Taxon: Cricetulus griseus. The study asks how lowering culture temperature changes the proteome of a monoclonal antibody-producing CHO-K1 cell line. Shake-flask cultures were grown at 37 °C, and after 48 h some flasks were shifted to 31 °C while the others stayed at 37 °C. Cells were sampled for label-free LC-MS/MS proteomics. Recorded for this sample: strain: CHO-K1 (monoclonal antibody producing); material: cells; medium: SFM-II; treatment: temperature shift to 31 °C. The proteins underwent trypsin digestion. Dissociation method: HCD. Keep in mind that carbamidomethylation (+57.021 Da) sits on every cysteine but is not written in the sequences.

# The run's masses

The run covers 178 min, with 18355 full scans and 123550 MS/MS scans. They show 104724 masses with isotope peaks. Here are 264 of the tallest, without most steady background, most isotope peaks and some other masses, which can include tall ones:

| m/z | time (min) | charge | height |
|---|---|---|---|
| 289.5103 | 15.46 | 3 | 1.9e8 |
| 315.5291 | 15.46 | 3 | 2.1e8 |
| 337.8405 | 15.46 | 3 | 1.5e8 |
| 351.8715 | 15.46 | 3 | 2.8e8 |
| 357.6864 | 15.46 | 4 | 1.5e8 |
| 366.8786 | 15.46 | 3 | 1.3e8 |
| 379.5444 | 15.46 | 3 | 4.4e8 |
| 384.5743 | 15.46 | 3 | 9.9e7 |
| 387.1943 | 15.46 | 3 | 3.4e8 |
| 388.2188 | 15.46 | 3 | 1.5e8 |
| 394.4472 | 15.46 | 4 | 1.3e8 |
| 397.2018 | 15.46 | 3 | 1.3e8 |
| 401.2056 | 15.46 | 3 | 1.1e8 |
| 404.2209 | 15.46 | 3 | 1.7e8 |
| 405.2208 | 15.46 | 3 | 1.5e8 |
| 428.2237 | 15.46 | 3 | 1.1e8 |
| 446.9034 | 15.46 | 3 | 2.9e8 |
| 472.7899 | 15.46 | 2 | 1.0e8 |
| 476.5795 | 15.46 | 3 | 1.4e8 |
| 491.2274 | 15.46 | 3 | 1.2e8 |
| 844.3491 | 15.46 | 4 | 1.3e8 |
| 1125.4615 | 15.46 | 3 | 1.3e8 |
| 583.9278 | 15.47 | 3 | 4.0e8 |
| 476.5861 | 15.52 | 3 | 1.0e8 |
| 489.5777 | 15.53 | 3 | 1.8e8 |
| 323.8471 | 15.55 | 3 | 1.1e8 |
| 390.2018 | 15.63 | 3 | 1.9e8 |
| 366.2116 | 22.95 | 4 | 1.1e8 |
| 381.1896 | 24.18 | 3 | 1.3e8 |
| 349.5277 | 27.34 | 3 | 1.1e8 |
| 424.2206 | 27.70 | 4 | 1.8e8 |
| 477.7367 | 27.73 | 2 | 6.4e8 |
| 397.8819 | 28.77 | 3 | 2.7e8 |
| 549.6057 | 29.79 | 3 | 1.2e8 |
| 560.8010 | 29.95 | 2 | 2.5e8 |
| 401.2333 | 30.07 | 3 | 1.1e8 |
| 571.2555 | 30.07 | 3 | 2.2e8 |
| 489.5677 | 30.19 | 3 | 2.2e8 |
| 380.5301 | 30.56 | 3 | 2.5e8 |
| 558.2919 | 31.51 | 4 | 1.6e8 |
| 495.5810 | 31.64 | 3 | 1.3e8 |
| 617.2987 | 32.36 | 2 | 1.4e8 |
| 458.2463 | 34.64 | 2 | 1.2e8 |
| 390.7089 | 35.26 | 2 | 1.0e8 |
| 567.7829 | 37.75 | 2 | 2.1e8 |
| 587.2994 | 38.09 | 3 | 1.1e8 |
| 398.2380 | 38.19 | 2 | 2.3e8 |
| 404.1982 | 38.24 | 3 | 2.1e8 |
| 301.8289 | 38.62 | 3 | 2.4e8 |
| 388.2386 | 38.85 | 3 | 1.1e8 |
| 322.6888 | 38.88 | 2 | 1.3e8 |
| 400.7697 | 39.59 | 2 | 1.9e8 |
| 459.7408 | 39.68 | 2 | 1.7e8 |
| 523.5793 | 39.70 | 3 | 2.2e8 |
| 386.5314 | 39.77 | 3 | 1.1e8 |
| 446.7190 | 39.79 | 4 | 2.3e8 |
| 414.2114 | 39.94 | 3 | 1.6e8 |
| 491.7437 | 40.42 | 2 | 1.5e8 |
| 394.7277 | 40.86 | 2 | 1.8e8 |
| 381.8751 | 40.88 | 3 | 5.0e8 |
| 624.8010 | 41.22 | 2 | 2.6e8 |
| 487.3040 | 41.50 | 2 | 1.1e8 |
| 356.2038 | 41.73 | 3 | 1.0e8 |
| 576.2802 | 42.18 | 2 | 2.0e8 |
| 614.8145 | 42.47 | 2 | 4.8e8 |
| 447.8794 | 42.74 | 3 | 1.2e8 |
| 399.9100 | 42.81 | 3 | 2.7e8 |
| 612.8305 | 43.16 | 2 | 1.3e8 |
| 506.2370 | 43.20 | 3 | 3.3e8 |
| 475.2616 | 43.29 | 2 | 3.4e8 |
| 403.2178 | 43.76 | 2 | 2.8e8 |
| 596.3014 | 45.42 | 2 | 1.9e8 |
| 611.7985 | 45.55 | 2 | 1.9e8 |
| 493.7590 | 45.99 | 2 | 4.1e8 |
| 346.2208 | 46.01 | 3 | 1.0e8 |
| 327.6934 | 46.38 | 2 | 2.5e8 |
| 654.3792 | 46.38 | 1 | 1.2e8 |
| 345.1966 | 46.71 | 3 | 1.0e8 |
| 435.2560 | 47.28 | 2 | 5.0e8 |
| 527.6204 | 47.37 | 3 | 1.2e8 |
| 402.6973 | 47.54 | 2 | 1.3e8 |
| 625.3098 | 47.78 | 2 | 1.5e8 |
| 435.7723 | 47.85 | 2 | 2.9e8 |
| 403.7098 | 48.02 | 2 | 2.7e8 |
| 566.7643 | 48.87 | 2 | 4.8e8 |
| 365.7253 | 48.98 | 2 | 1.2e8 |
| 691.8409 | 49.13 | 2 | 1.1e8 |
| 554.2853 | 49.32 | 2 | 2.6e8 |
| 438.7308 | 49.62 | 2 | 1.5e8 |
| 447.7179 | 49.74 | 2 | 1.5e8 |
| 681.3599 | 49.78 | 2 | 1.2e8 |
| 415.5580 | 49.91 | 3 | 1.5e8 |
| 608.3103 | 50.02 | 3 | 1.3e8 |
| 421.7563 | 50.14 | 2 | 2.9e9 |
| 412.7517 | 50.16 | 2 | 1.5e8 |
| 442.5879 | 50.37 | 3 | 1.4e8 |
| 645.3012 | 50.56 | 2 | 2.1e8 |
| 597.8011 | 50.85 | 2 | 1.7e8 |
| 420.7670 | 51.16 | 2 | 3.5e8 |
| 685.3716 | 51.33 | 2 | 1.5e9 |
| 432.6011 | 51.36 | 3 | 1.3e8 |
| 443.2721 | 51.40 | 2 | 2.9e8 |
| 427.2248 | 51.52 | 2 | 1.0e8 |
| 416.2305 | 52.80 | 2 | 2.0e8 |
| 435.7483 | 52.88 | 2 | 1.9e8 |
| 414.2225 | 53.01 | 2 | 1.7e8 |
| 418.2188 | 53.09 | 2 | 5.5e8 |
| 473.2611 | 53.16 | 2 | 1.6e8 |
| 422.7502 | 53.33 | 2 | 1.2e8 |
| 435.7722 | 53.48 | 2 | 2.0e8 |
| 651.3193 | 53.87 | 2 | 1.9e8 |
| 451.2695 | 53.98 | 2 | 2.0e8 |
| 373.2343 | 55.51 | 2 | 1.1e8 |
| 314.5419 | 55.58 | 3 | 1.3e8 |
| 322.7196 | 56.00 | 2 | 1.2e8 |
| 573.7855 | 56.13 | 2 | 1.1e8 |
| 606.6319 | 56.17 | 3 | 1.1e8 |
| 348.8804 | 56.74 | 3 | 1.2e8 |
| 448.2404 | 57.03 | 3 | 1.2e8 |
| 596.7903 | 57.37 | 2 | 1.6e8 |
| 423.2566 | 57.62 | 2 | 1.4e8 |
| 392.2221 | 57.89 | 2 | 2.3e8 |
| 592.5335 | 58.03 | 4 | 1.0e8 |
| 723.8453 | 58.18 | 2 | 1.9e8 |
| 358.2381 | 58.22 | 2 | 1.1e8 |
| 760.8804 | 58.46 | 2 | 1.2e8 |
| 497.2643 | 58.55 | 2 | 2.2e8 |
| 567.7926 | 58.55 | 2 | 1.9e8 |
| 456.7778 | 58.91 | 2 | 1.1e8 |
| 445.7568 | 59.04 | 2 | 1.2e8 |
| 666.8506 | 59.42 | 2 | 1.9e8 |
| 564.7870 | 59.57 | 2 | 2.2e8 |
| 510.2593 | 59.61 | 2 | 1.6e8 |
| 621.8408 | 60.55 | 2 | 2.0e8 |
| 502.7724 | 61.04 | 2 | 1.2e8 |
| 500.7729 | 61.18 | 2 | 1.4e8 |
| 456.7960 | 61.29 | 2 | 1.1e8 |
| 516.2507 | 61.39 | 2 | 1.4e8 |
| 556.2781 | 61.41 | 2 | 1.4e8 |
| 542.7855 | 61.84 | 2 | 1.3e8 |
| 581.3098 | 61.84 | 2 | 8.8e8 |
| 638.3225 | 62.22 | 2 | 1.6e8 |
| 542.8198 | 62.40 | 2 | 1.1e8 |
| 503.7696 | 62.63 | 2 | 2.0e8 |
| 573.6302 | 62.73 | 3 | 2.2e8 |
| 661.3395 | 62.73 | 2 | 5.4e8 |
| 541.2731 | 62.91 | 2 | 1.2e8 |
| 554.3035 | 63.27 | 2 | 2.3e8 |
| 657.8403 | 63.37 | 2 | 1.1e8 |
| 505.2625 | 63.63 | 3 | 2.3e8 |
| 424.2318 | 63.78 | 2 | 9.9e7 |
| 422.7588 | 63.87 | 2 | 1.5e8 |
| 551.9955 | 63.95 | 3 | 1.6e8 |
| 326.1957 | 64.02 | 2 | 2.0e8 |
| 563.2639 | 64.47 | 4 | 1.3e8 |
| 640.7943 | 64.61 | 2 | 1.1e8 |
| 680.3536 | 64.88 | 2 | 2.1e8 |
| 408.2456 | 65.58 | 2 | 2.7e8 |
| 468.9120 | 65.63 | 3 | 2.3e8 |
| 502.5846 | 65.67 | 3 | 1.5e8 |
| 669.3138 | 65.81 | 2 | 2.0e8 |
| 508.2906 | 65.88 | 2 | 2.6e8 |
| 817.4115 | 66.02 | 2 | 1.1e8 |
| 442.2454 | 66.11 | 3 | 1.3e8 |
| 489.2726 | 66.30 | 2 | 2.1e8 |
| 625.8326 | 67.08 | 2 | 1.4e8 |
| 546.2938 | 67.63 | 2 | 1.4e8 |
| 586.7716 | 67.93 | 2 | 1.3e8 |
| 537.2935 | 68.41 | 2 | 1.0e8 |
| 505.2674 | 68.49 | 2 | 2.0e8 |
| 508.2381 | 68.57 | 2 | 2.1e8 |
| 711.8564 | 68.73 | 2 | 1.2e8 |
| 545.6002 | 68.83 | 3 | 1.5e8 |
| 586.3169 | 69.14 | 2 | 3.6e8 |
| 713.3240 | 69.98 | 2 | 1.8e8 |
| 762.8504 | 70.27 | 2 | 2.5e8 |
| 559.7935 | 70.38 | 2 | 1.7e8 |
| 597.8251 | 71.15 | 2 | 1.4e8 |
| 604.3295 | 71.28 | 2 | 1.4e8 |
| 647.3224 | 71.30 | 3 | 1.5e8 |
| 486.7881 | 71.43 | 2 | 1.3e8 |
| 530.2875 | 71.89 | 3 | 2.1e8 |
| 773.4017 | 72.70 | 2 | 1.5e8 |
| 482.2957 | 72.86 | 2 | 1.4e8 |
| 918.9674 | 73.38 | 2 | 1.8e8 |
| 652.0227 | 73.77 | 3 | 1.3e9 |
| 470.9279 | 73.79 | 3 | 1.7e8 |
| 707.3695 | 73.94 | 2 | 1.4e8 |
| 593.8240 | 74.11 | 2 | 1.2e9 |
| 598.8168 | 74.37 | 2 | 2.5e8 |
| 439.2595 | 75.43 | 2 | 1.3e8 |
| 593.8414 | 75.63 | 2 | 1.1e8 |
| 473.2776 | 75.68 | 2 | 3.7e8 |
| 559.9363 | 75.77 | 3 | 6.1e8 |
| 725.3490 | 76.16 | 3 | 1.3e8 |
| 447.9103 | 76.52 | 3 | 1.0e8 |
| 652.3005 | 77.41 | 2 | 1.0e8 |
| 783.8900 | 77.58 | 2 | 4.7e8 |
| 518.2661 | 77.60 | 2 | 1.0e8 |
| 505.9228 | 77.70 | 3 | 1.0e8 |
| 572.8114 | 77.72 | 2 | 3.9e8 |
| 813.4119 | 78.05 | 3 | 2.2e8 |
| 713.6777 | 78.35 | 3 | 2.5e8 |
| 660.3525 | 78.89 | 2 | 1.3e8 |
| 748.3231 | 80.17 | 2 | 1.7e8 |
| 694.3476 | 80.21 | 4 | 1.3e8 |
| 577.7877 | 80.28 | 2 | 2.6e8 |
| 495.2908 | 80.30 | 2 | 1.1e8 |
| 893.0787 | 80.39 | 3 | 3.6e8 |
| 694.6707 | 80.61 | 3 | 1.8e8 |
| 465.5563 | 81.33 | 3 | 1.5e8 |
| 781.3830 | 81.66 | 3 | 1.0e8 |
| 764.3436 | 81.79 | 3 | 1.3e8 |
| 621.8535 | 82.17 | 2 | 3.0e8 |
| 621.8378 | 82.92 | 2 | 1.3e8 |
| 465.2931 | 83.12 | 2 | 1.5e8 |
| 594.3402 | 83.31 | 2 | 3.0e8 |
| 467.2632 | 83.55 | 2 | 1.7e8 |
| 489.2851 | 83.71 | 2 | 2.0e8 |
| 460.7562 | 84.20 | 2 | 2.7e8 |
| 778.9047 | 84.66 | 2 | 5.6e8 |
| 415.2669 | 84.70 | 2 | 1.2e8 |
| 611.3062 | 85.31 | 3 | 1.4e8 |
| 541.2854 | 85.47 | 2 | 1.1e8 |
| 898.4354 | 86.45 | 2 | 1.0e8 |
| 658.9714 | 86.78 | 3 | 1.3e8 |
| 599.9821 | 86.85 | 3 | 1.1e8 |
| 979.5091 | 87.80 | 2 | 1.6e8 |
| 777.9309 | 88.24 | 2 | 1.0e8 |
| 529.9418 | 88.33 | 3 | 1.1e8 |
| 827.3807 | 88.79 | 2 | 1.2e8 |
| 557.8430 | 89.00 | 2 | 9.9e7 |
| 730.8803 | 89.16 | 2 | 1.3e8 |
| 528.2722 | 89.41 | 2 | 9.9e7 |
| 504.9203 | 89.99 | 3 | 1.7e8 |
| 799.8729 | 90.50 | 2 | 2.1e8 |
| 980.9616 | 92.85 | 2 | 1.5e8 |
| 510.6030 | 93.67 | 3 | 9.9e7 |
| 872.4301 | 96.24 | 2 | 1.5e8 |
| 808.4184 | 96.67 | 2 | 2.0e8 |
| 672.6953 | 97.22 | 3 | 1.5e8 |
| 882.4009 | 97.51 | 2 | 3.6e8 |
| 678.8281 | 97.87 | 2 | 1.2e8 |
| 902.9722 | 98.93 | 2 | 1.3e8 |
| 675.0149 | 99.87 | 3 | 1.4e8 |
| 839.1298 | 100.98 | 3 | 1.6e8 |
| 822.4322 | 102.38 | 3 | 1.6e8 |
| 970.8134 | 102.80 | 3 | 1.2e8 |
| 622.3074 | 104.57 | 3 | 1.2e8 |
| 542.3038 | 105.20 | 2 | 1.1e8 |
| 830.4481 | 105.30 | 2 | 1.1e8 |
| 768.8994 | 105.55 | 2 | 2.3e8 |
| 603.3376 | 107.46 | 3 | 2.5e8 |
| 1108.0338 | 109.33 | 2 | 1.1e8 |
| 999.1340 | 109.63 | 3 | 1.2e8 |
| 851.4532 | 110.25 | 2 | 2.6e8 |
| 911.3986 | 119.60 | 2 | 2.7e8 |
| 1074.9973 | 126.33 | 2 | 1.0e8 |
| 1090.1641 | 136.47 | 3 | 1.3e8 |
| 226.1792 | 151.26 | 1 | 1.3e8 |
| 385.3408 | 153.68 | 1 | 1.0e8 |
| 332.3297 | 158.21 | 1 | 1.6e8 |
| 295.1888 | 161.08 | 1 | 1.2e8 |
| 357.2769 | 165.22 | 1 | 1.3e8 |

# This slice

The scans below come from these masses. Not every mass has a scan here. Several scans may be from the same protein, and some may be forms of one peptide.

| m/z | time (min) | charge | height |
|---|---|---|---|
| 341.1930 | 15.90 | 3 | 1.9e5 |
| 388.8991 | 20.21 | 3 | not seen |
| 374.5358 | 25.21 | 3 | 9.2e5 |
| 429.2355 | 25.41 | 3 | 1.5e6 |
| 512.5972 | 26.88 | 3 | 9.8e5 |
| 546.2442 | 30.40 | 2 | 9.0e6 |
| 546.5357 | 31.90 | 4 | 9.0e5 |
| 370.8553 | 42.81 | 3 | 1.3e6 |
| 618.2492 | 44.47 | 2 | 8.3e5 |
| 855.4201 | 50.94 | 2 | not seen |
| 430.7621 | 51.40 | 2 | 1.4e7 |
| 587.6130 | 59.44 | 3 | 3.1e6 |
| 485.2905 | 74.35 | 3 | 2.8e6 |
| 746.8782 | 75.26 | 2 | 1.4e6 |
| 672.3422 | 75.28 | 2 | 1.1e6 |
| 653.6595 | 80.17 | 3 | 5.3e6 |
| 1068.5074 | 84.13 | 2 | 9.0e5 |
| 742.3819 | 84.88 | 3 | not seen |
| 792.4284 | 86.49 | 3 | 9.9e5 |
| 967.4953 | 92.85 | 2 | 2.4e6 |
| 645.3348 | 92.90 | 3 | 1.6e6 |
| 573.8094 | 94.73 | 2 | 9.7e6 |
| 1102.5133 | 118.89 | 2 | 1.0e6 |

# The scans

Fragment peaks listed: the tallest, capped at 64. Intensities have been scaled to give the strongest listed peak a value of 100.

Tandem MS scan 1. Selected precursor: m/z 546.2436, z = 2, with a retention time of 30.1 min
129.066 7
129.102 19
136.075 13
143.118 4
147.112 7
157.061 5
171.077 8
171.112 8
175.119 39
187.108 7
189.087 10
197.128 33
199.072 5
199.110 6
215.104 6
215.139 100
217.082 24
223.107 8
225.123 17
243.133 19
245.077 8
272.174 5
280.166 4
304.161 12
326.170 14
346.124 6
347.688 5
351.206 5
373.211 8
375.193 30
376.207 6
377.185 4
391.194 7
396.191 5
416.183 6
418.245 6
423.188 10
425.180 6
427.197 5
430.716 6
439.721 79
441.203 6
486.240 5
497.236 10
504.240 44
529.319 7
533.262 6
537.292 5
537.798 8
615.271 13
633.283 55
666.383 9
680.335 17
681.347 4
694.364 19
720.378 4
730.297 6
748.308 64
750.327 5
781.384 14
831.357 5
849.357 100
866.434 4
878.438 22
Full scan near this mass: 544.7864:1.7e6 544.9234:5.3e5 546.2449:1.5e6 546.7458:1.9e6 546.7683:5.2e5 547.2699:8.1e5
Fragment ions: y1 +R = 175.12, y2 +E = 304.16, y3 +A = 375.19, y4 +E = 504.24, y5 +E = 633.28, y6 +D = 748.31, y7 +T = 849.36, y7++ = 425.18, b2 +EL = 243.13, y5-H2O = 615.27, y6-H2O = 730.30, b2-H2O = 225.12, b3-H2O = 326.17, a2 = 215.14, internal TD-CO = 189.09, internal TD-H2O = 199.07, internal TD = 217.08, internal DE = 245.08, internal TDE = 346.12
Match: ELTDEEAER
P(correct): 99%
Other possibilities: none found

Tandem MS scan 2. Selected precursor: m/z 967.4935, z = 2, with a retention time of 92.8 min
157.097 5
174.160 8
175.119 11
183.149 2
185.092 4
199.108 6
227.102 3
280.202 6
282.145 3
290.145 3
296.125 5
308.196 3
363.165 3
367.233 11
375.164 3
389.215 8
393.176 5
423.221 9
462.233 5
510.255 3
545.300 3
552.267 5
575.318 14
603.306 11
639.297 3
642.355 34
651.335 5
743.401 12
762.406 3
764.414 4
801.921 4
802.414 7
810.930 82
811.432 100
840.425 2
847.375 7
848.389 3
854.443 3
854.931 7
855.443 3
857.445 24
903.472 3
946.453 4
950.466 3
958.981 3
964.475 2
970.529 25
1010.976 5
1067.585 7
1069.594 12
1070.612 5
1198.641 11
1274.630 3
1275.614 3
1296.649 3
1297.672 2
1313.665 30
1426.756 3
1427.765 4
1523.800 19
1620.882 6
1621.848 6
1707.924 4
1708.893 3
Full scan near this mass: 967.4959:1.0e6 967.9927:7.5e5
Fragment ions: y1 +R = 175.12, y2 +D = 290.15, y3 +V = 389.22, y5 +GV = 545.30, y6 +P = 642.36, y7 +T = 743.40, y8 +N = 857.45, y9 +I = 970.53, y10 +V = 1069.59, y11 +E = 1198.64, y12 +D = 1313.67, y13 +I = 1426.76, y14 +P = 1523.80, y14++ = 762.41, y15++ +P = 810.93, y16++ +S = 854.44, b2 +EP = 227.10, y8-NH3 = 840.43, y12-NH3 = 1296.65, y15-H2O++ = 801.92, y15-NH3++ = 802.41, b3-H2O = 296.13, b4-H2O = 393.18, b6-H2O = 603.31, b8-H2O = 847.38, b9-H2O = 946.45, b12-H2O = 1274.63, b12-NH3 = 1275.61, a2 = 199.11, precursor-NH3++ = 958.98, internal GV = 157.10, internal PS = 185.09, internal PSP = 282.15, internal PPI = 308.20, internal PPID = 423.22, internal PPIDE = 552.27, internal PPIDEV = 651.34, y15++ M+1 = 811.43, y13 M+1 = 1427.77
Match: EPSPPIDEVINTPGVVDR
P(correct): 99%
Other possibilities: none found

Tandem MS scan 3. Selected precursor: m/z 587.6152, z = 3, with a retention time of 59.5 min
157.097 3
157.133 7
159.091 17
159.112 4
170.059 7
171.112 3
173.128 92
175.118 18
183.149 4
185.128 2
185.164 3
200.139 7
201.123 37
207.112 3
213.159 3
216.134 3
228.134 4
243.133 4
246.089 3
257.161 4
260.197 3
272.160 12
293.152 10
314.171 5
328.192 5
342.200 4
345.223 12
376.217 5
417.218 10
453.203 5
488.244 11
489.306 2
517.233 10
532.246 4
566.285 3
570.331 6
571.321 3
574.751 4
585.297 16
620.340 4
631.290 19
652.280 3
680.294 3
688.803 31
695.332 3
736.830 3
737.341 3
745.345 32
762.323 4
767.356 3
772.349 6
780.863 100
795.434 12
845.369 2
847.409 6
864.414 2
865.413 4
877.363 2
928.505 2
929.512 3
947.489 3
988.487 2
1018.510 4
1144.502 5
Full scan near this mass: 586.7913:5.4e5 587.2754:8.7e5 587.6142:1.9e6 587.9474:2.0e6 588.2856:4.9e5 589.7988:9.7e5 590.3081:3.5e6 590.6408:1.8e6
Fragment ions: y1 +R = 175.12, y3 +QN = 417.22, y4 +D = 532.25, y7 +DTE = 877.36, y8++ +R = 517.23, y9++ +D = 574.75, y10++ +I = 631.29, y11++ +D = 688.80, y12++ +L = 745.35, y13++ +A = 780.86, b2 +SL = 201.12, b3 +A = 272.16, y11-NH3++ = 680.29, y12-NH3++ = 736.83, y13-NH3++ = 772.35, a2 = 173.13, internal LA-CO = 157.13, internal LA = 185.13, internal LDI = 342.20
Match: SLALDIDRDTEDQNR
P(correct): 99%
Other possibilities: none found
Probable co-eluting peptide: SIHDIENSDEMLTQK (3+), giving y3 = 376.22, y5 = 620.34, b6 = 695.33, y7 = 864.41

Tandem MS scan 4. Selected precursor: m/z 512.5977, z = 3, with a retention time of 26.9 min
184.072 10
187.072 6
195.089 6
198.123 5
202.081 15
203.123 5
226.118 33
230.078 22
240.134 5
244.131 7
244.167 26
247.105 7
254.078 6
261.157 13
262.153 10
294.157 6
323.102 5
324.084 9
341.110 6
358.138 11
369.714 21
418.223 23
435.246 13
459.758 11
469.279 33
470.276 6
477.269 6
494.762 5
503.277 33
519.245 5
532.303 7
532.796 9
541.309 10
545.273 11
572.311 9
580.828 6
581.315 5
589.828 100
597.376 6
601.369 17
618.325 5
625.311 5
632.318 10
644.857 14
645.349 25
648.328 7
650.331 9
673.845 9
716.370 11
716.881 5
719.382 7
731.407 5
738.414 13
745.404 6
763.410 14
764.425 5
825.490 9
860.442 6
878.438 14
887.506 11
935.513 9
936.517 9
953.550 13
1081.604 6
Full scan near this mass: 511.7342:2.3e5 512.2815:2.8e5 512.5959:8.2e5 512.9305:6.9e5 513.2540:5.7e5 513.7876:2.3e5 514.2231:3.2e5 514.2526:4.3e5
Fragment ions: y2 +PK = 244.17, y4 +PQ = 469.28, y5 +K = 597.38, y7 +DL = 825.49, y8 +Q = 953.55, y8++ = 477.27, y9 +Q = 1081.60, y9++ = 541.31, y10++ +P = 589.83, b2 +ND = 230.08, b3 +Q = 358.14, y8-NH3 = 936.52, y9-H2O++ = 532.30, y9-NH3++ = 532.80, y10-H2O++ = 580.83, y10-NH3++ = 581.32, y11-H2O++ = 644.86, y11-NH3++ = 645.35, b3-NH3 = 341.11, a2 = 202.08, internal QP-CO = 198.12, internal QP = 226.12
Match: NDQPQQDLKPQPK
P(correct): 99%
Other possibilities: none found
Probable co-eluting peptide: HGVIVAADSR (2+), giving b2 = 195.09, y2 = 262.15, b3 = 294.16, y6 = 618.33, y7 = 731.41, b8 = 763.41

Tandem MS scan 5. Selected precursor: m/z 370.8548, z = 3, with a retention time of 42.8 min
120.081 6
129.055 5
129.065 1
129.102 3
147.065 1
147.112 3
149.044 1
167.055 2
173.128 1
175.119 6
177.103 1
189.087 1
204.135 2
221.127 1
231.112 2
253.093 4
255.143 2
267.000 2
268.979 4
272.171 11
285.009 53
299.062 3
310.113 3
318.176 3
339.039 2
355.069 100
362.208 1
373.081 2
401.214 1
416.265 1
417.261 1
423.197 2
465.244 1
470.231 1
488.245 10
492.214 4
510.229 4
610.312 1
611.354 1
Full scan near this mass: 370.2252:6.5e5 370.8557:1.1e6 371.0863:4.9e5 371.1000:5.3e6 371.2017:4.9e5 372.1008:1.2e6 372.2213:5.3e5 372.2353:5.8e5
Fragment ions: y1 +R = 175.12, y2 +P = 272.17, y3 +E = 401.21, y4 +S = 488.25, b2 +DH = 253.09, b3 +G = 310.11, b4 +I = 423.20, b5 +S = 510.23, y2-NH3 = 255.14, y4-H2O = 470.23, b5-H2O = 492.21
Match: DHGISLSEPR
P(correct): 99%
Other possibilities: none found

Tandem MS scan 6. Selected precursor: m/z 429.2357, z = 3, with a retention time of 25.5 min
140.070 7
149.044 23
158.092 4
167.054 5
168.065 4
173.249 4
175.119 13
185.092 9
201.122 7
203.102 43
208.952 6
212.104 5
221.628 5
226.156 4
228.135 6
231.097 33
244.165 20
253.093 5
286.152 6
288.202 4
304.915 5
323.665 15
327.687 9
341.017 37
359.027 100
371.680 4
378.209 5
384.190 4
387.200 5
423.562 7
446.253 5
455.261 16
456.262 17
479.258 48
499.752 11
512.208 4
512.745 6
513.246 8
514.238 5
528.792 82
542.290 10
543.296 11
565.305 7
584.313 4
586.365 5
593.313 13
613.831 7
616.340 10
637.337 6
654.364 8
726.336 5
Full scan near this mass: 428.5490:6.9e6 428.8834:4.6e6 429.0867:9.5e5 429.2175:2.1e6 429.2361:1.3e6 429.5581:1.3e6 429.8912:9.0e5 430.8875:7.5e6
Fragment ions: y1 +R = 175.12, y2 +L = 288.20, y5 +GIQ = 586.37, y9++ = 565.31, b3++ +RRE = 221.63, b4++ +E = 286.15, b8++ = 499.75, y1-NH3 = 158.09, precursor-NH3+++ = 423.56
Match: RREEEGIQLR
P(correct): 65%
Other possibilities: RREEEGLQLR 25%

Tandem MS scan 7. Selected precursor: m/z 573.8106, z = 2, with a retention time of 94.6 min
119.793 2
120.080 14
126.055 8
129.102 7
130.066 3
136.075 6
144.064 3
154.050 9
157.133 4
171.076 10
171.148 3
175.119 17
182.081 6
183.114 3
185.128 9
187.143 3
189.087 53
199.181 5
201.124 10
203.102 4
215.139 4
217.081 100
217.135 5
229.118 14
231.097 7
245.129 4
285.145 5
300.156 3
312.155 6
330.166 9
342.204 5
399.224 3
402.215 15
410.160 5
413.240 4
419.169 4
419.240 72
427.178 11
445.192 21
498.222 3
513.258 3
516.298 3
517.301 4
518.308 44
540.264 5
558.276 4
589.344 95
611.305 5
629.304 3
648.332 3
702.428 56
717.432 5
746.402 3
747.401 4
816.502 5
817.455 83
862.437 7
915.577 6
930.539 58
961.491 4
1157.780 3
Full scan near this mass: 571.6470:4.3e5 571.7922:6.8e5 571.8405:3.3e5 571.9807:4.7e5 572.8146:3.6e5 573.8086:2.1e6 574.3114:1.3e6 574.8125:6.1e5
Fragment ions: y1 +R = 175.12, y3 +PF = 419.24, y4 +V = 518.31, y5 +A = 589.34, y6 +L = 702.43, y7 +D = 817.46, y8 +L = 930.54, b2 +SE = 217.08, b3 +L = 330.17, b4 +D = 445.19, b5 +L = 558.28, y3-NH3 = 402.22, b3-H2O = 312.16, b4-H2O = 427.18, b5-H2O = 540.26, b6-H2O = 611.31, a2 = 189.09, internal LA-CO = 157.13, internal LA = 185.13, internal LD-CO = 201.12, internal PF-CO = 217.14, internal LD = 229.12, internal PF = 245.13, internal DLA = 300.16, internal LDL = 342.20, internal DLAV = 399.22, internal LDLA = 413.24, F immonium = 120.08
Match: SELDLAVPFR
P(correct): 99%
Other possibilities: none found

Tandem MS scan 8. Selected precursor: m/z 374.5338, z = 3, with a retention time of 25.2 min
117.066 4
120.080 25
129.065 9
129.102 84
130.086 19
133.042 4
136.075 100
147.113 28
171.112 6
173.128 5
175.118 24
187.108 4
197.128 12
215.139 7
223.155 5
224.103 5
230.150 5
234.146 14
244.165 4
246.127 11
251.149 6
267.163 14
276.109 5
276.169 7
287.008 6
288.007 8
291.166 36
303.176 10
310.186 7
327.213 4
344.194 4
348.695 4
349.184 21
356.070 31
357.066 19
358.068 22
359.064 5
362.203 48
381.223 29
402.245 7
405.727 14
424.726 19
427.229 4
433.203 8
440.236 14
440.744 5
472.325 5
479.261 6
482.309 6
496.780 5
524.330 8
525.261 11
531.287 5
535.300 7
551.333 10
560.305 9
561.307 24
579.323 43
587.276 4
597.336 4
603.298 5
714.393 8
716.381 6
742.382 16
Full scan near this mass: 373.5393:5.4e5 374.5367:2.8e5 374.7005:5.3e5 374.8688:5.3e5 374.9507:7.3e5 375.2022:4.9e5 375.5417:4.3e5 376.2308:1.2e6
Fragment ions: y1 +K = 147.11, y2 +S = 234.15, y3 +G = 291.17, y4 +A = 362.20, y5 +Y = 525.26, y8++ +RPT = 440.24, y9++ +I = 496.78, b5 = 597.34, y1-H2O = 129.10, y1-NH3 = 130.09, y4-H2O = 344.19, b3-H2O = 381.22, b4-NH3 = 479.26, b5-H2O = 579.32, b6-H2O = 742.38, a2 = 215.14, internal AG = 129.07, Y immonium = 136.08
Match: EIRPTYAGSK
P(correct): 99%
Other possibilities: none found

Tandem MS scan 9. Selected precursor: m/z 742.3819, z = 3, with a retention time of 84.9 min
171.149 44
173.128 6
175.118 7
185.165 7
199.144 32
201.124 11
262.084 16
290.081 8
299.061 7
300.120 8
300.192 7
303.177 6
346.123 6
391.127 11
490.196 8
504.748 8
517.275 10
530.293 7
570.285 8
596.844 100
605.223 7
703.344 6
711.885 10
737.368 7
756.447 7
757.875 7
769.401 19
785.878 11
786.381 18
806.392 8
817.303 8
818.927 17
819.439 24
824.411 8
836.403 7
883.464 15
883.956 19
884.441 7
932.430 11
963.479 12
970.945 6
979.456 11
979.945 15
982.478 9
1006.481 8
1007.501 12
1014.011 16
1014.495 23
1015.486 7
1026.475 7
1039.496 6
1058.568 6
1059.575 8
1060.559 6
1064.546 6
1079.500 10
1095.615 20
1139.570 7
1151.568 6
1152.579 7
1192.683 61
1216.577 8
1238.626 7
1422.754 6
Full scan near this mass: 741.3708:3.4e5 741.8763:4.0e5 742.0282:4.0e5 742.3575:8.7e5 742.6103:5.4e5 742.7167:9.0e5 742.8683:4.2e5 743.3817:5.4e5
Fragment ions: y6 = 756.45, y9 +PEL = 1095.62, y10 +P = 1192.68, y10++ = 596.84, y12 +TE = 1422.75, y12++ = 711.89, y13++ +D = 769.40, y14++ +V = 818.93, y15++ +E = 883.46, y16++ +C = 963.48, y17++ +T = 1014.01, b2 +VV = 199.14, b3 +T = 300.19, a2 = 171.15, internal VT-CO = 173.13, internal VT = 201.12, internal TC = 262.08, internal CE = 290.08, internal DTE = 346.12, internal TCE = 391.13, internal VTCE = 490.20
Match: VVTCEVDTEPPELGRPLWK
P(correct): 99%
Other possibilities: none found

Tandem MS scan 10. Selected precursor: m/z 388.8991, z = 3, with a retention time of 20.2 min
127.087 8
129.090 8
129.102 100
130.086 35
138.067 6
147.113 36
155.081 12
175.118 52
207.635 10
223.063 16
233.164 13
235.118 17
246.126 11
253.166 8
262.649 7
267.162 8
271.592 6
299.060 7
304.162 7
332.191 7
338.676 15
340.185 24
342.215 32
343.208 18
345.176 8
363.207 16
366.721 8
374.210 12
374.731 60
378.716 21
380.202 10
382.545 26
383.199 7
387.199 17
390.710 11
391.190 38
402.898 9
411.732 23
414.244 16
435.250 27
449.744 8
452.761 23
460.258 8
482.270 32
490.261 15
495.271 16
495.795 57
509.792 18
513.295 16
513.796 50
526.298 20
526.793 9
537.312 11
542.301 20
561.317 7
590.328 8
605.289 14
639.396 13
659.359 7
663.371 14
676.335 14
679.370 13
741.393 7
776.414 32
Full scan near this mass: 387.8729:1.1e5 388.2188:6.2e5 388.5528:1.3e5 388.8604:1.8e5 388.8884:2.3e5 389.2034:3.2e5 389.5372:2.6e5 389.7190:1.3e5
Fragment ions: y1 +K = 147.11, y6++ = 342.22, y9++ +RPD = 526.30, b4 = 482.27, b6++ +SR = 363.21, b7++ +P = 411.73, b8++ +P = 460.26, b9++ +V = 509.79, y1-H2O = 129.10, y1-NH3 = 130.09, b2-NH3 = 253.17, b2-NH3++ = 127.09, b3-H2O++ = 175.12
Match: LRPDSRPPVK
P(correct): 99%
Other possibilities: none found
Probable co-eluting peptide: RKFEDVSER (3+), giving y2 = 304.16, y3 = 391.19, y4 = 490.26, b4 = 561.32, y5 = 605.29, b5 = 676.34

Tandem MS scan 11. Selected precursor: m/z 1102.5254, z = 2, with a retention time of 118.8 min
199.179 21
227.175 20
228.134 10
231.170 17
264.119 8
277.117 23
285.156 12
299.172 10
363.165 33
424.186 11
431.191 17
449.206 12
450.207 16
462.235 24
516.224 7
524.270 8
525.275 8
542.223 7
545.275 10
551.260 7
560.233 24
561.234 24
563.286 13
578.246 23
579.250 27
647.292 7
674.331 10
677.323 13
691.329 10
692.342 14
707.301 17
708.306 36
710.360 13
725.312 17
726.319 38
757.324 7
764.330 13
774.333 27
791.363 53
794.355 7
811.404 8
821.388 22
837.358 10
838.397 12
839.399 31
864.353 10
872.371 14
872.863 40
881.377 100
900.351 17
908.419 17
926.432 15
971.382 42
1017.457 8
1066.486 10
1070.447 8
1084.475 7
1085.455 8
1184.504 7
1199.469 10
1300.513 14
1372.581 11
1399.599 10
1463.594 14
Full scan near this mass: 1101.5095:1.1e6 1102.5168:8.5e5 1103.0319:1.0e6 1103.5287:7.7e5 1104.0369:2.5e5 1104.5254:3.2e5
Fragment ions: y2 +LV = 231.17, b3 +YAQ = 363.17, b4 +V = 462.24, b5 +T = 563.29, b6 +N = 677.32, b7 +N = 791.36, b9 +PE = 1017.46, b13 = 1463.59, b5-H2O = 545.28, b7-NH3 = 774.33
Match: YAQVTNNPENDGCINAVLLV
P(correct): 90%
Other possibilities: none found

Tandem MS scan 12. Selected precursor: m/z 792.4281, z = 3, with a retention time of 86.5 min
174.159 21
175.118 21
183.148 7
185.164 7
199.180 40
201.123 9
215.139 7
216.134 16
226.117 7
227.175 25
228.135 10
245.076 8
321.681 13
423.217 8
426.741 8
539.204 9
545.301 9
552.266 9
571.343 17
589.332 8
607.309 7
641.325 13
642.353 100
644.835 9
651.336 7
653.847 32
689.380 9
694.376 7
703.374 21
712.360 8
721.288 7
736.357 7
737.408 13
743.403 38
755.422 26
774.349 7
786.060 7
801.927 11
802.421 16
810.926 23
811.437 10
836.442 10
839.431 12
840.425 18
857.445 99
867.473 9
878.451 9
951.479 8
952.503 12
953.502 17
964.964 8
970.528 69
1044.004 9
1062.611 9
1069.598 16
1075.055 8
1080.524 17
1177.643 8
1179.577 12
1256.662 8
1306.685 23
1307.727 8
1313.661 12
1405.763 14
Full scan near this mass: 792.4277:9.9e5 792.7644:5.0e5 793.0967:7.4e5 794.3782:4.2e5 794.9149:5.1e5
Compared with scan 2, this peptide measures about 441.29 Da heavier. Recurring here: that scan's y5, y6, y7, y8, y9, y10, y12 and y15++.
Fragment ions: y1 +R = 175.12, y5 = 545.30, y6 +P = 642.35, y6++ = 321.68, y7 +T = 743.40, y8 +N = 857.45, y9 +I = 970.53, y10 +V = 1069.60, y12 +DE = 1313.66, y15++ +PPI = 810.93, y20++ = 1075.06, b2 +LL = 227.18, b5 +SKE = 571.34, b7 +PS = 755.42, b8++ +P = 426.74, b10 +PI = 1062.61, b11 +D = 1177.64, b11++ = 589.33, b12 +E = 1306.69, b12++ = 653.85, b13 +V = 1405.76, b13++ = 703.37, b16++ +INT = 867.47, y8-H2O = 839.43, y8-NH3 = 840.43, y9-NH3 = 953.50, y15-H2O++ = 801.93, y15-NH3++ = 802.42, b7-H2O = 737.41, b12-H2O++ = 644.84, b13-H2O++ = 694.38, a2 = 199.18, internal LS = 201.12, internal SK = 216.13, internal IN = 228.14, internal DE = 245.08, internal PPIDE = 552.27, internal PSPPID = 607.31, internal PPIDEV = 651.34
Match: LLSKEPSPPIDEVINTPGVVDR
P(correct): 99%
Other possibilities: none found

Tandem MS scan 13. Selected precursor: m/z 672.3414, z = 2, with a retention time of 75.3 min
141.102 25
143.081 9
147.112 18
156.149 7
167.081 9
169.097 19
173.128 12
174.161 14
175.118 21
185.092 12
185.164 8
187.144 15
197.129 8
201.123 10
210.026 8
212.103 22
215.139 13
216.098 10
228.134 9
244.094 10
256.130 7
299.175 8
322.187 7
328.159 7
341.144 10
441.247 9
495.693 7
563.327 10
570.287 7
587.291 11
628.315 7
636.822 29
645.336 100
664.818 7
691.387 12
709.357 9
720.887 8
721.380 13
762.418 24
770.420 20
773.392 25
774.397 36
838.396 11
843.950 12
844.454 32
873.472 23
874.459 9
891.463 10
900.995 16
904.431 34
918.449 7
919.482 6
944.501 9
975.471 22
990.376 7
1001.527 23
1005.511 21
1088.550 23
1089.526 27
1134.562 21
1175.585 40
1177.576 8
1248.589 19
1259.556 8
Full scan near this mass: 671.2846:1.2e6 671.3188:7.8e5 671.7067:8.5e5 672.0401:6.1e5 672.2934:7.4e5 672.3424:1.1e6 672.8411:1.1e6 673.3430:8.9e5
Fragment ions: y1 +R = 175.12, y6 = 774.40, y7 +V = 873.47, y8 +A = 944.50, y9 +G = 1001.53, y10 +S = 1088.55, y11 +S = 1175.59, y12++ +P = 636.82, b2 +AP = 169.10, b3 +S = 256.13, b7 = 570.29, y12-NH3++ = 628.32, a2 = 141.10, a3 = 228.13, internal SGA = 216.10
Match: APSSGAVEEILDR
P(correct): 99%
Other possibilities: none found

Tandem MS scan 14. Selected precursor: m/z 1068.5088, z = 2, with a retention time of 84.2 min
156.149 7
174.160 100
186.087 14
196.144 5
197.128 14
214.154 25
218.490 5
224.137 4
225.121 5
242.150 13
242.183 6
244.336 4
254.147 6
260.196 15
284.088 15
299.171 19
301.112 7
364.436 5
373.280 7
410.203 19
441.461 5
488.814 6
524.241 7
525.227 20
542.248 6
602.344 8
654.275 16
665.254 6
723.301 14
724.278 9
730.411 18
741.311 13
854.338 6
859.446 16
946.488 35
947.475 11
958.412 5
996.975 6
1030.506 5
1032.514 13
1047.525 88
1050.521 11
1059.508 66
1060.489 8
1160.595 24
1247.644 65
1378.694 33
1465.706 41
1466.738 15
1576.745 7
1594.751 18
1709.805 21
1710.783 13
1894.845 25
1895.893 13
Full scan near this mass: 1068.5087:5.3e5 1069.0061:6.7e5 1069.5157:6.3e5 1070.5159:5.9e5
Fragment ions: y2 +LK = 260.20, y3 +I = 373.28, y5 +ND = 602.34, y6 +Q = 730.41, y7 +E = 859.45, y8 +S = 946.49, y9 +T = 1047.53, y10 +I = 1160.60, y11 +S = 1247.64, y12 +M = 1378.69, y13 +S = 1465.71, y14 +E = 1594.75, y15 +D = 1709.81, y17 +GQ = 1894.85, b2 +QL = 242.15, b3 +G = 299.17, b5 +QD = 542.25, y9-NH3 = 1030.51, y14-H2O = 1576.75, b2-H2O = 224.14, b2-NH3 = 225.12, b4-NH3 = 410.20, b5-H2O = 524.24, b5-NH3 = 525.23, b6-NH3 = 654.28, b7-NH3 = 741.31, b9-H2O = 958.41, a2 = 214.15, precursor-H2O++ = 1059.51, internal GQ = 186.09, internal GQD = 301.11
Match: QLGQDESMSITSEQNDILK
P(correct): 99%
Other possibilities: none found

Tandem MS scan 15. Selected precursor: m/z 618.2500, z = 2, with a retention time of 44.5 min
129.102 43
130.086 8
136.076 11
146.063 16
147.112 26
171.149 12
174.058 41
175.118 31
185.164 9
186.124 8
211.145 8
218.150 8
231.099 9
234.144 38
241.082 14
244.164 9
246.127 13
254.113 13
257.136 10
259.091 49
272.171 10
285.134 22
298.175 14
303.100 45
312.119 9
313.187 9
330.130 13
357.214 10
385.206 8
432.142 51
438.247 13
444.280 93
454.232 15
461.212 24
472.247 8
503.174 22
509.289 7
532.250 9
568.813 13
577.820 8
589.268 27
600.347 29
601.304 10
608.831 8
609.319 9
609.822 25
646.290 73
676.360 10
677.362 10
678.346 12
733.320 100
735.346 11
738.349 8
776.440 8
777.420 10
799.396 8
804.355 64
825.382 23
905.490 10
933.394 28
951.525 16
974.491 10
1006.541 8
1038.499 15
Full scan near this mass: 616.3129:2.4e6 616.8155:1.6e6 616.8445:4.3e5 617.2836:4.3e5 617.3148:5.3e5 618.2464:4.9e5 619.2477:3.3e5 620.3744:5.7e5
Fragment ions: y1 +R = 175.12, y4 +GND = 461.21, y5 +A = 532.25, y6 +G = 589.27, y7 +G = 646.29, y8 +S = 733.32, y9 +A = 804.36, y10 +E = 933.39, b1 +[Acetyl]-M = 174.06, b2 +E = 303.10, b3 +E = 432.14, b4 +A = 503.17, a1 = 146.06, internal EE-CO = 231.10, internal EE-H2O = 241.08, internal EE = 259.09, internal EEA-H2O = 312.12, internal EEA = 330.13
Match: [Acetyl]-MEEASGGAGNDR
P(correct): 99%
Other possibilities: none found

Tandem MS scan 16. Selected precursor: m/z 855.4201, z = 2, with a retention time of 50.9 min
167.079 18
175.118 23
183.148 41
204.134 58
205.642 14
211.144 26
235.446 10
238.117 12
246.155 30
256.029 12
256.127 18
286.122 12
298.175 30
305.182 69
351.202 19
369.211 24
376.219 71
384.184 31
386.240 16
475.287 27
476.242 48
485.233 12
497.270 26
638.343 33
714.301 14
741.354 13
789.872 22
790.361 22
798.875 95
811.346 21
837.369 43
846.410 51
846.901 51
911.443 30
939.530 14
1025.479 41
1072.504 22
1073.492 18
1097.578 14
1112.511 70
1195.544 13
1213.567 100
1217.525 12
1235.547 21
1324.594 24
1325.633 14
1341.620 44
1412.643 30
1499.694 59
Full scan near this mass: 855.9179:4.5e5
Fragment ions: y2 +GK = 204.13, y3 +T = 305.18, y4 +A = 376.22, y5 +V = 475.29, y6 +Y = 638.34, y9 +GTD = 911.44, y10 +N = 1025.48, y11 +S = 1112.51, y12 +T = 1213.57, y13 +Q = 1341.62, y14 +A = 1412.64, y15 +S = 1499.69, y16++ +P = 798.88, b2 +LP = 211.14, b3 +S = 298.18, b4 +A = 369.21, b5 +Q = 497.27, b11 = 1072.50, b12 +Y = 1235.55, y12-H2O = 1195.54, y13-NH3 = 1324.59, y15-H2O++ = 741.35, y16-H2O++ = 789.87, y16-NH3++ = 790.36, b4-H2O = 351.20, b12-H2O = 1217.53, a2 = 183.15, precursor-H2O++ = 846.41, precursor-NH3++ = 846.90, internal PSA-H2O = 238.12, internal PSA = 256.13, internal PSAQ = 384.18, internal PSAQT = 485.23
Match: LPSAQTSNGTDYVATGK
P(correct): 99%
Other possibilities: none found

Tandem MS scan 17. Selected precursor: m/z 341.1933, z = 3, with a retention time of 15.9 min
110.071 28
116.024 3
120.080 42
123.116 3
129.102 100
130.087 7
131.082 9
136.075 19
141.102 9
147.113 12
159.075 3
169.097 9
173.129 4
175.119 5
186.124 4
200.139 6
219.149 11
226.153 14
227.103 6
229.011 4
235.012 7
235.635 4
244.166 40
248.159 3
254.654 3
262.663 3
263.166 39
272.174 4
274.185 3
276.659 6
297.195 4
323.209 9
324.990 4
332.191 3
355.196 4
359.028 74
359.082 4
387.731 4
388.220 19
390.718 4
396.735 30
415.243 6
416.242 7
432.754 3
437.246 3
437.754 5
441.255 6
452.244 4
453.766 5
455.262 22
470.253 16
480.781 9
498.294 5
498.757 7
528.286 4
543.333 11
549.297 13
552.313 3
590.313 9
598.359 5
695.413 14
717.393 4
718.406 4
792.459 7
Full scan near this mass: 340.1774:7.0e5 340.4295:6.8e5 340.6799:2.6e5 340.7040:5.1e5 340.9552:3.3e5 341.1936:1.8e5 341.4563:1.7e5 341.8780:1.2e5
Fragment ions: y1 +K = 147.11, y2++ +N = 131.08, y4 +KY = 552.31, y4++ = 276.66, y6++ +DI = 390.72, b5 = 470.25, b6 +K = 598.36, y1-H2O = 129.10, y1-NH3 = 130.09, b5-H2O = 452.24, Y immonium = 136.08
Match: VAADIKYNK
P(correct): 70%
Other possibilities: something else 30%

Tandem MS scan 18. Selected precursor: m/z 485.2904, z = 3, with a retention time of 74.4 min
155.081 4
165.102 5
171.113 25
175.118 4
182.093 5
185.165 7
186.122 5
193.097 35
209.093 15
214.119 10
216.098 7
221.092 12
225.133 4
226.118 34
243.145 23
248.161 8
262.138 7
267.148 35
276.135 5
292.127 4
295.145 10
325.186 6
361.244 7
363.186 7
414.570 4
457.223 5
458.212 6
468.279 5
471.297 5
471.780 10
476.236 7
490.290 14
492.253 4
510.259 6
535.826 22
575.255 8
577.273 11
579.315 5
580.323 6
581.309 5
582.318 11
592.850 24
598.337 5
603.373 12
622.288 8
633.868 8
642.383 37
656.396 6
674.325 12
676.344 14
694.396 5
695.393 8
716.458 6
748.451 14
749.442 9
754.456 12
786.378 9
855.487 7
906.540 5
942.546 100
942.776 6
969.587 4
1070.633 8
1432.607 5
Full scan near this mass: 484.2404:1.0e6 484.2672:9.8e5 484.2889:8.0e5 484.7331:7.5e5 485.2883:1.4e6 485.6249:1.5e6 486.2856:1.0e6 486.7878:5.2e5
Fragment ions: y2 +TK = 248.16, y3 +L = 361.24, y4 +E = 490.29, y5 +L = 603.37, y6 +L = 716.46, y8 +PE = 942.55, y8++ = 471.78, y9 +K = 1070.63, y9++ = 535.83, y10++ +N = 592.85, y11++ +V = 642.38, b2 +GL = 171.11, y11-NH3++ = 633.87, internal KPEL = 468.28, internal PELLE = 582.32, internal PELLEL = 695.39
Match: GLVNKPELLELTK
P(correct): 99%
Other possibilities: none found

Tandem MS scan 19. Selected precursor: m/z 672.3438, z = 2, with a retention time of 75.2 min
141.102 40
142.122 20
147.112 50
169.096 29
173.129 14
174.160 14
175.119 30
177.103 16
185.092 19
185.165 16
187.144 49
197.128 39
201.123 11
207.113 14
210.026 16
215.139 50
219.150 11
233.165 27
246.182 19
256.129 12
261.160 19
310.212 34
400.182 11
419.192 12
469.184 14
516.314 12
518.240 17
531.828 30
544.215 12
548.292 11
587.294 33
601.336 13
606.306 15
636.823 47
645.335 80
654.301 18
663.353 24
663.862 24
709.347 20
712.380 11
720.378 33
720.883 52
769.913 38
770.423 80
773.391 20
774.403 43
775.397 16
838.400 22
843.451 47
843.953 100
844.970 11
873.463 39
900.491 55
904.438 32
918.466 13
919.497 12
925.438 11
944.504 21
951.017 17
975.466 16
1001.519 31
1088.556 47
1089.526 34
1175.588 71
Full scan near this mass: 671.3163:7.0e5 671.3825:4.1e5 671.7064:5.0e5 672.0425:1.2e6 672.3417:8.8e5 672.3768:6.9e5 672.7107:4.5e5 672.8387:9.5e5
The same precursor as scan 13 and at about the same time. Shared peaks include that scan's y1, y6, y7, y8, y9, y10, y11 and y12++.
Fragment ions: y1 +R = 175.12, y4 +ILD = 516.31, y6 +EE = 774.40, y7 +V = 873.46, y8 +A = 944.50, y9 +G = 1001.52, y10 +S = 1088.56, y11 +S = 1175.59, y12++ +P = 636.82, b2 +AP = 169.10, b3 +S = 256.13, b5 +SG = 400.18, a2 = 141.10
Match: APSSGAVEEILDR
P(correct): 99%
Other possibilities: none found

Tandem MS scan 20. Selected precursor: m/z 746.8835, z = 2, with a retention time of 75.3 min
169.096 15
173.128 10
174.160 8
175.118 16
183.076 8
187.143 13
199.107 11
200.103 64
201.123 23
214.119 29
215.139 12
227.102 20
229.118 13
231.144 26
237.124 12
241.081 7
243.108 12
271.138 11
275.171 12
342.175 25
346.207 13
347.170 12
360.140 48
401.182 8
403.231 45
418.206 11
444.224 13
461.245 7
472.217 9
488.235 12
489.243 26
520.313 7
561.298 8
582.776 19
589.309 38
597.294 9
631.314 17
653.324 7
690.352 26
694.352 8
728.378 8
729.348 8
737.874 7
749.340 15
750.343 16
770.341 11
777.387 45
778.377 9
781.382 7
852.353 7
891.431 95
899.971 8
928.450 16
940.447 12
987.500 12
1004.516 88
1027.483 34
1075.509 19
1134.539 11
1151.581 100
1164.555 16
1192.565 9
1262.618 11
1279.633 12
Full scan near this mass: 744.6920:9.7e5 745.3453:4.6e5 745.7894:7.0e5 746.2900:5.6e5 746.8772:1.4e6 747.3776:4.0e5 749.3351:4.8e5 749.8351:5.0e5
Fragment ions: y2 +QK = 275.17, y3 +A = 346.21, y4 +G = 403.23, y5 +W = 589.31, y6 +T = 690.35, y7 +S = 777.39, y8 +N = 891.43, y9 +L = 1004.52, y10 +F = 1151.58, y11 +Q = 1279.63, b3 +AAA = 214.12, b4 +Q = 342.18, b5 +F = 489.24, y9-NH3 = 987.50, y10-NH3 = 1134.54, y11-NH3 = 1262.62, y11-H2O++ = 631.31, b5-NH3 = 472.22, precursor-H2O++ = 737.87, internal AQ = 200.10, internal AAQ = 271.14, internal AQF = 347.17, internal AAQF = 418.21
Match: AAAQFLNSTWGAQK
P(correct): 90%
Other possibilities: none found

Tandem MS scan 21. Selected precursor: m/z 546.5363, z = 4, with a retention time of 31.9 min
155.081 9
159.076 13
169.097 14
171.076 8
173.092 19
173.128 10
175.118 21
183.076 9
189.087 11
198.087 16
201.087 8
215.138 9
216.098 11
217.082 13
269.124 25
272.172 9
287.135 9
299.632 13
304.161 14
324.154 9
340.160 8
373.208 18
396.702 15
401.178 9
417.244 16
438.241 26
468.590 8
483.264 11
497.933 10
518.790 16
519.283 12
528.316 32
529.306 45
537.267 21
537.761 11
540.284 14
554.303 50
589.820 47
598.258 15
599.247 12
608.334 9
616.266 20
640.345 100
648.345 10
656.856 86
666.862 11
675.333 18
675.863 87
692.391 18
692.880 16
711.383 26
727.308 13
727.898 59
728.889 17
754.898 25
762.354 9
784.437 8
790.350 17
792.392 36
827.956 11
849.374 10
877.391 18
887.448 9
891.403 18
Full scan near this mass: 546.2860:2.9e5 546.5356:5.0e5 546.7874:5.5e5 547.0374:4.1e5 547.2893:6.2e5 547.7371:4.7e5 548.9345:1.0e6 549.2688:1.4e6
Fragment ions: y3 +PEK = 373.21, y7 = 887.45, y10++ +TVK = 608.33, y11++ +P = 656.86, y11+++ = 438.24, y13++ +AA = 727.90, y14++ +I = 784.44, y15++ +S = 827.96, b2 +TG = 159.08, b4 +NQ = 401.18, b6 +QS = 616.27, y11-NH3++ = 648.35, b6-H2O = 598.26, b6-NH3 = 599.25
Match: TGNQQSIAAPTVKEEKQPEK
P(correct): 98%
Other possibilities: none found

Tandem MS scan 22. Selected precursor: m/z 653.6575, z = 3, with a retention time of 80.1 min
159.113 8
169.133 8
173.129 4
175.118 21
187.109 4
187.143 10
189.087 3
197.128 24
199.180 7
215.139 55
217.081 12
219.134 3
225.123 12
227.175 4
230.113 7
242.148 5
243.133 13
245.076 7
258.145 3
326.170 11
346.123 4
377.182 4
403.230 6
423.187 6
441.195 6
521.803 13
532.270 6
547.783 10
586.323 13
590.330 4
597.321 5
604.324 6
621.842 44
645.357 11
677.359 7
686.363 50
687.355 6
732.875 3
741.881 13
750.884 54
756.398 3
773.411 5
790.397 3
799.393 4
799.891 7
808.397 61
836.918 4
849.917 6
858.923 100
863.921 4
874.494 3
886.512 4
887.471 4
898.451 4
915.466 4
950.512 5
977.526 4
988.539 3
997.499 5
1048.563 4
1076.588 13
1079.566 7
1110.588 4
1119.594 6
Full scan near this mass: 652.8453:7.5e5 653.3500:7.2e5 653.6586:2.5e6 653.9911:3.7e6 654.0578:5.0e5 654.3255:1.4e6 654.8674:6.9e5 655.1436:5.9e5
Compared with scan 1, the neutral mass is about 867.48 Da heavier. Recurring here: scan 1's b2 and y1. Shifted by that mass, divided by the ion's charge: scan 1's y7++ to 858.92 (y14++ here).
Fragment ions: y1 +R = 175.12, y3 +ID = 403.23, y4 +E = 532.27, y5 +L = 645.36, y6 +Q = 773.41, y8++ +RL = 521.80, y9++ +E = 586.32, y10++ +A = 621.84, y11++ +E = 686.36, y12++ +E = 750.88, y13++ +D = 808.40, y14++ +T = 858.92, y15++ +L = 915.47, b2 +EL = 243.13, y11-H2O++ = 677.36, y12-H2O++ = 741.88, y13-H2O++ = 799.39, y13-NH3++ = 799.89, y14-H2O++ = 849.92, b2-H2O = 225.12, b3-H2O = 326.17, b4-H2O = 441.20, a2 = 215.14, internal TD-CO = 189.09, internal TD = 217.08, internal LQ = 242.15, internal DE = 245.08, internal TDE = 346.12
Match: ELTDEEAERLQLEIDR
P(correct): 99%
Other possibilities: none found

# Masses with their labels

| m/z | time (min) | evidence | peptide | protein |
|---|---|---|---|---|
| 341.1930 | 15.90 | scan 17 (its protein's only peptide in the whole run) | VAADIKYNK (uncertain) | Uncharacterized protein (G3HVH1), if the peptide is right (rests on one peptide) |
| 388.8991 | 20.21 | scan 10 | LRPDSRPPVK | Prrc2c |
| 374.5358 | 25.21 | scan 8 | EIRPTYAGSK | Cdk2ap1 |
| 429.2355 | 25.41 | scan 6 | RREEEGIQLR (I or L uncertain) | Kpna6 |
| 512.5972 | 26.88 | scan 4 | NDQPQQDLKPQPK | Golgi membrane protein 1 (A0A8C2MS86) |
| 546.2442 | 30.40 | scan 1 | ELTDEEAER | Nudc |
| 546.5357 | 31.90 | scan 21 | TGNQQSIAAPTVKEEKQPEK | Prrc2c |
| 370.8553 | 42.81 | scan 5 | DHGISLSEPR | Prrc2c |
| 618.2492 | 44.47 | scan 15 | [Acetyl]-MEEASGGAGNDR | Vamp8 |
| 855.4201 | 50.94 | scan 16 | LPSAQTSNGTDYVATGK | Prrc2c |
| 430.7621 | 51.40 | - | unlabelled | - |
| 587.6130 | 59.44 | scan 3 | SLALDIDRDTEDQNR | BET1-like protein (A0A098KXC7) |
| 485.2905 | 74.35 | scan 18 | GLVNKPELLELTK | Arpin (A0A8C2MW47) |
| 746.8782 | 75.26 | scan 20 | AAAQFLNSTWGAQK | Nol7 |
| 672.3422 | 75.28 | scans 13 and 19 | APSSGAVEEILDR | BET1-like protein (A0A098KXC7) |
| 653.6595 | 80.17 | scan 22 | ELTDEEAERLQLEIDR | Nudc |
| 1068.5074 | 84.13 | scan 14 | QLGQDESMSITSEQNDILK | Prrc2c |
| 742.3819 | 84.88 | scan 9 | VVTCEVDTEPPELGRPLWK | Comtd1 |
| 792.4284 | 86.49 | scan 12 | LLSKEPSPPIDEVINTPGVVDR | Kpna6 |
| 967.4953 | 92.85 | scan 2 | EPSPPIDEVINTPGVVDR | Kpna6 |
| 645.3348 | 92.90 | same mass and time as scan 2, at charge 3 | EPSPPIDEVINTPGVVDR | Kpna6 |
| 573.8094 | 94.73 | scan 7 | SELDLAVPFR | Nudc |
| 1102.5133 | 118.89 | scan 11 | YAQVTNNPENDGCINAVLLV | Nsa2 |

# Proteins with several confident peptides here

- Scans 1, 7 and 22: 3 peptides of Nuclear migration protein nudC (Nudc, A0A061IEW1). These scans cover residues 106-121 and 179-188 of its 331 residues.
- Scans 2, 6 and 12: 3 peptides of Importin subunit alpha (Kpna6, G3H951). These scans cover residues 30-39 and 107-128 of its 536 residues.
- Scans 3, 13 and 19: 2 peptides of BET1-like protein (H671_3g10424, A0A098KXC7). These scans cover residues 88-100 and 118-132 of its 199 residues.
- Scans 5, 10, 14, 16 and 21: 5 peptides of Protein PRRC2C isoform X2 (Prrc2c, A0A9J7JSD1). These scans cover residues 198-216, 783-792, 1105-1124, 1135-1144 and 1930-1946 of its 2870 residues.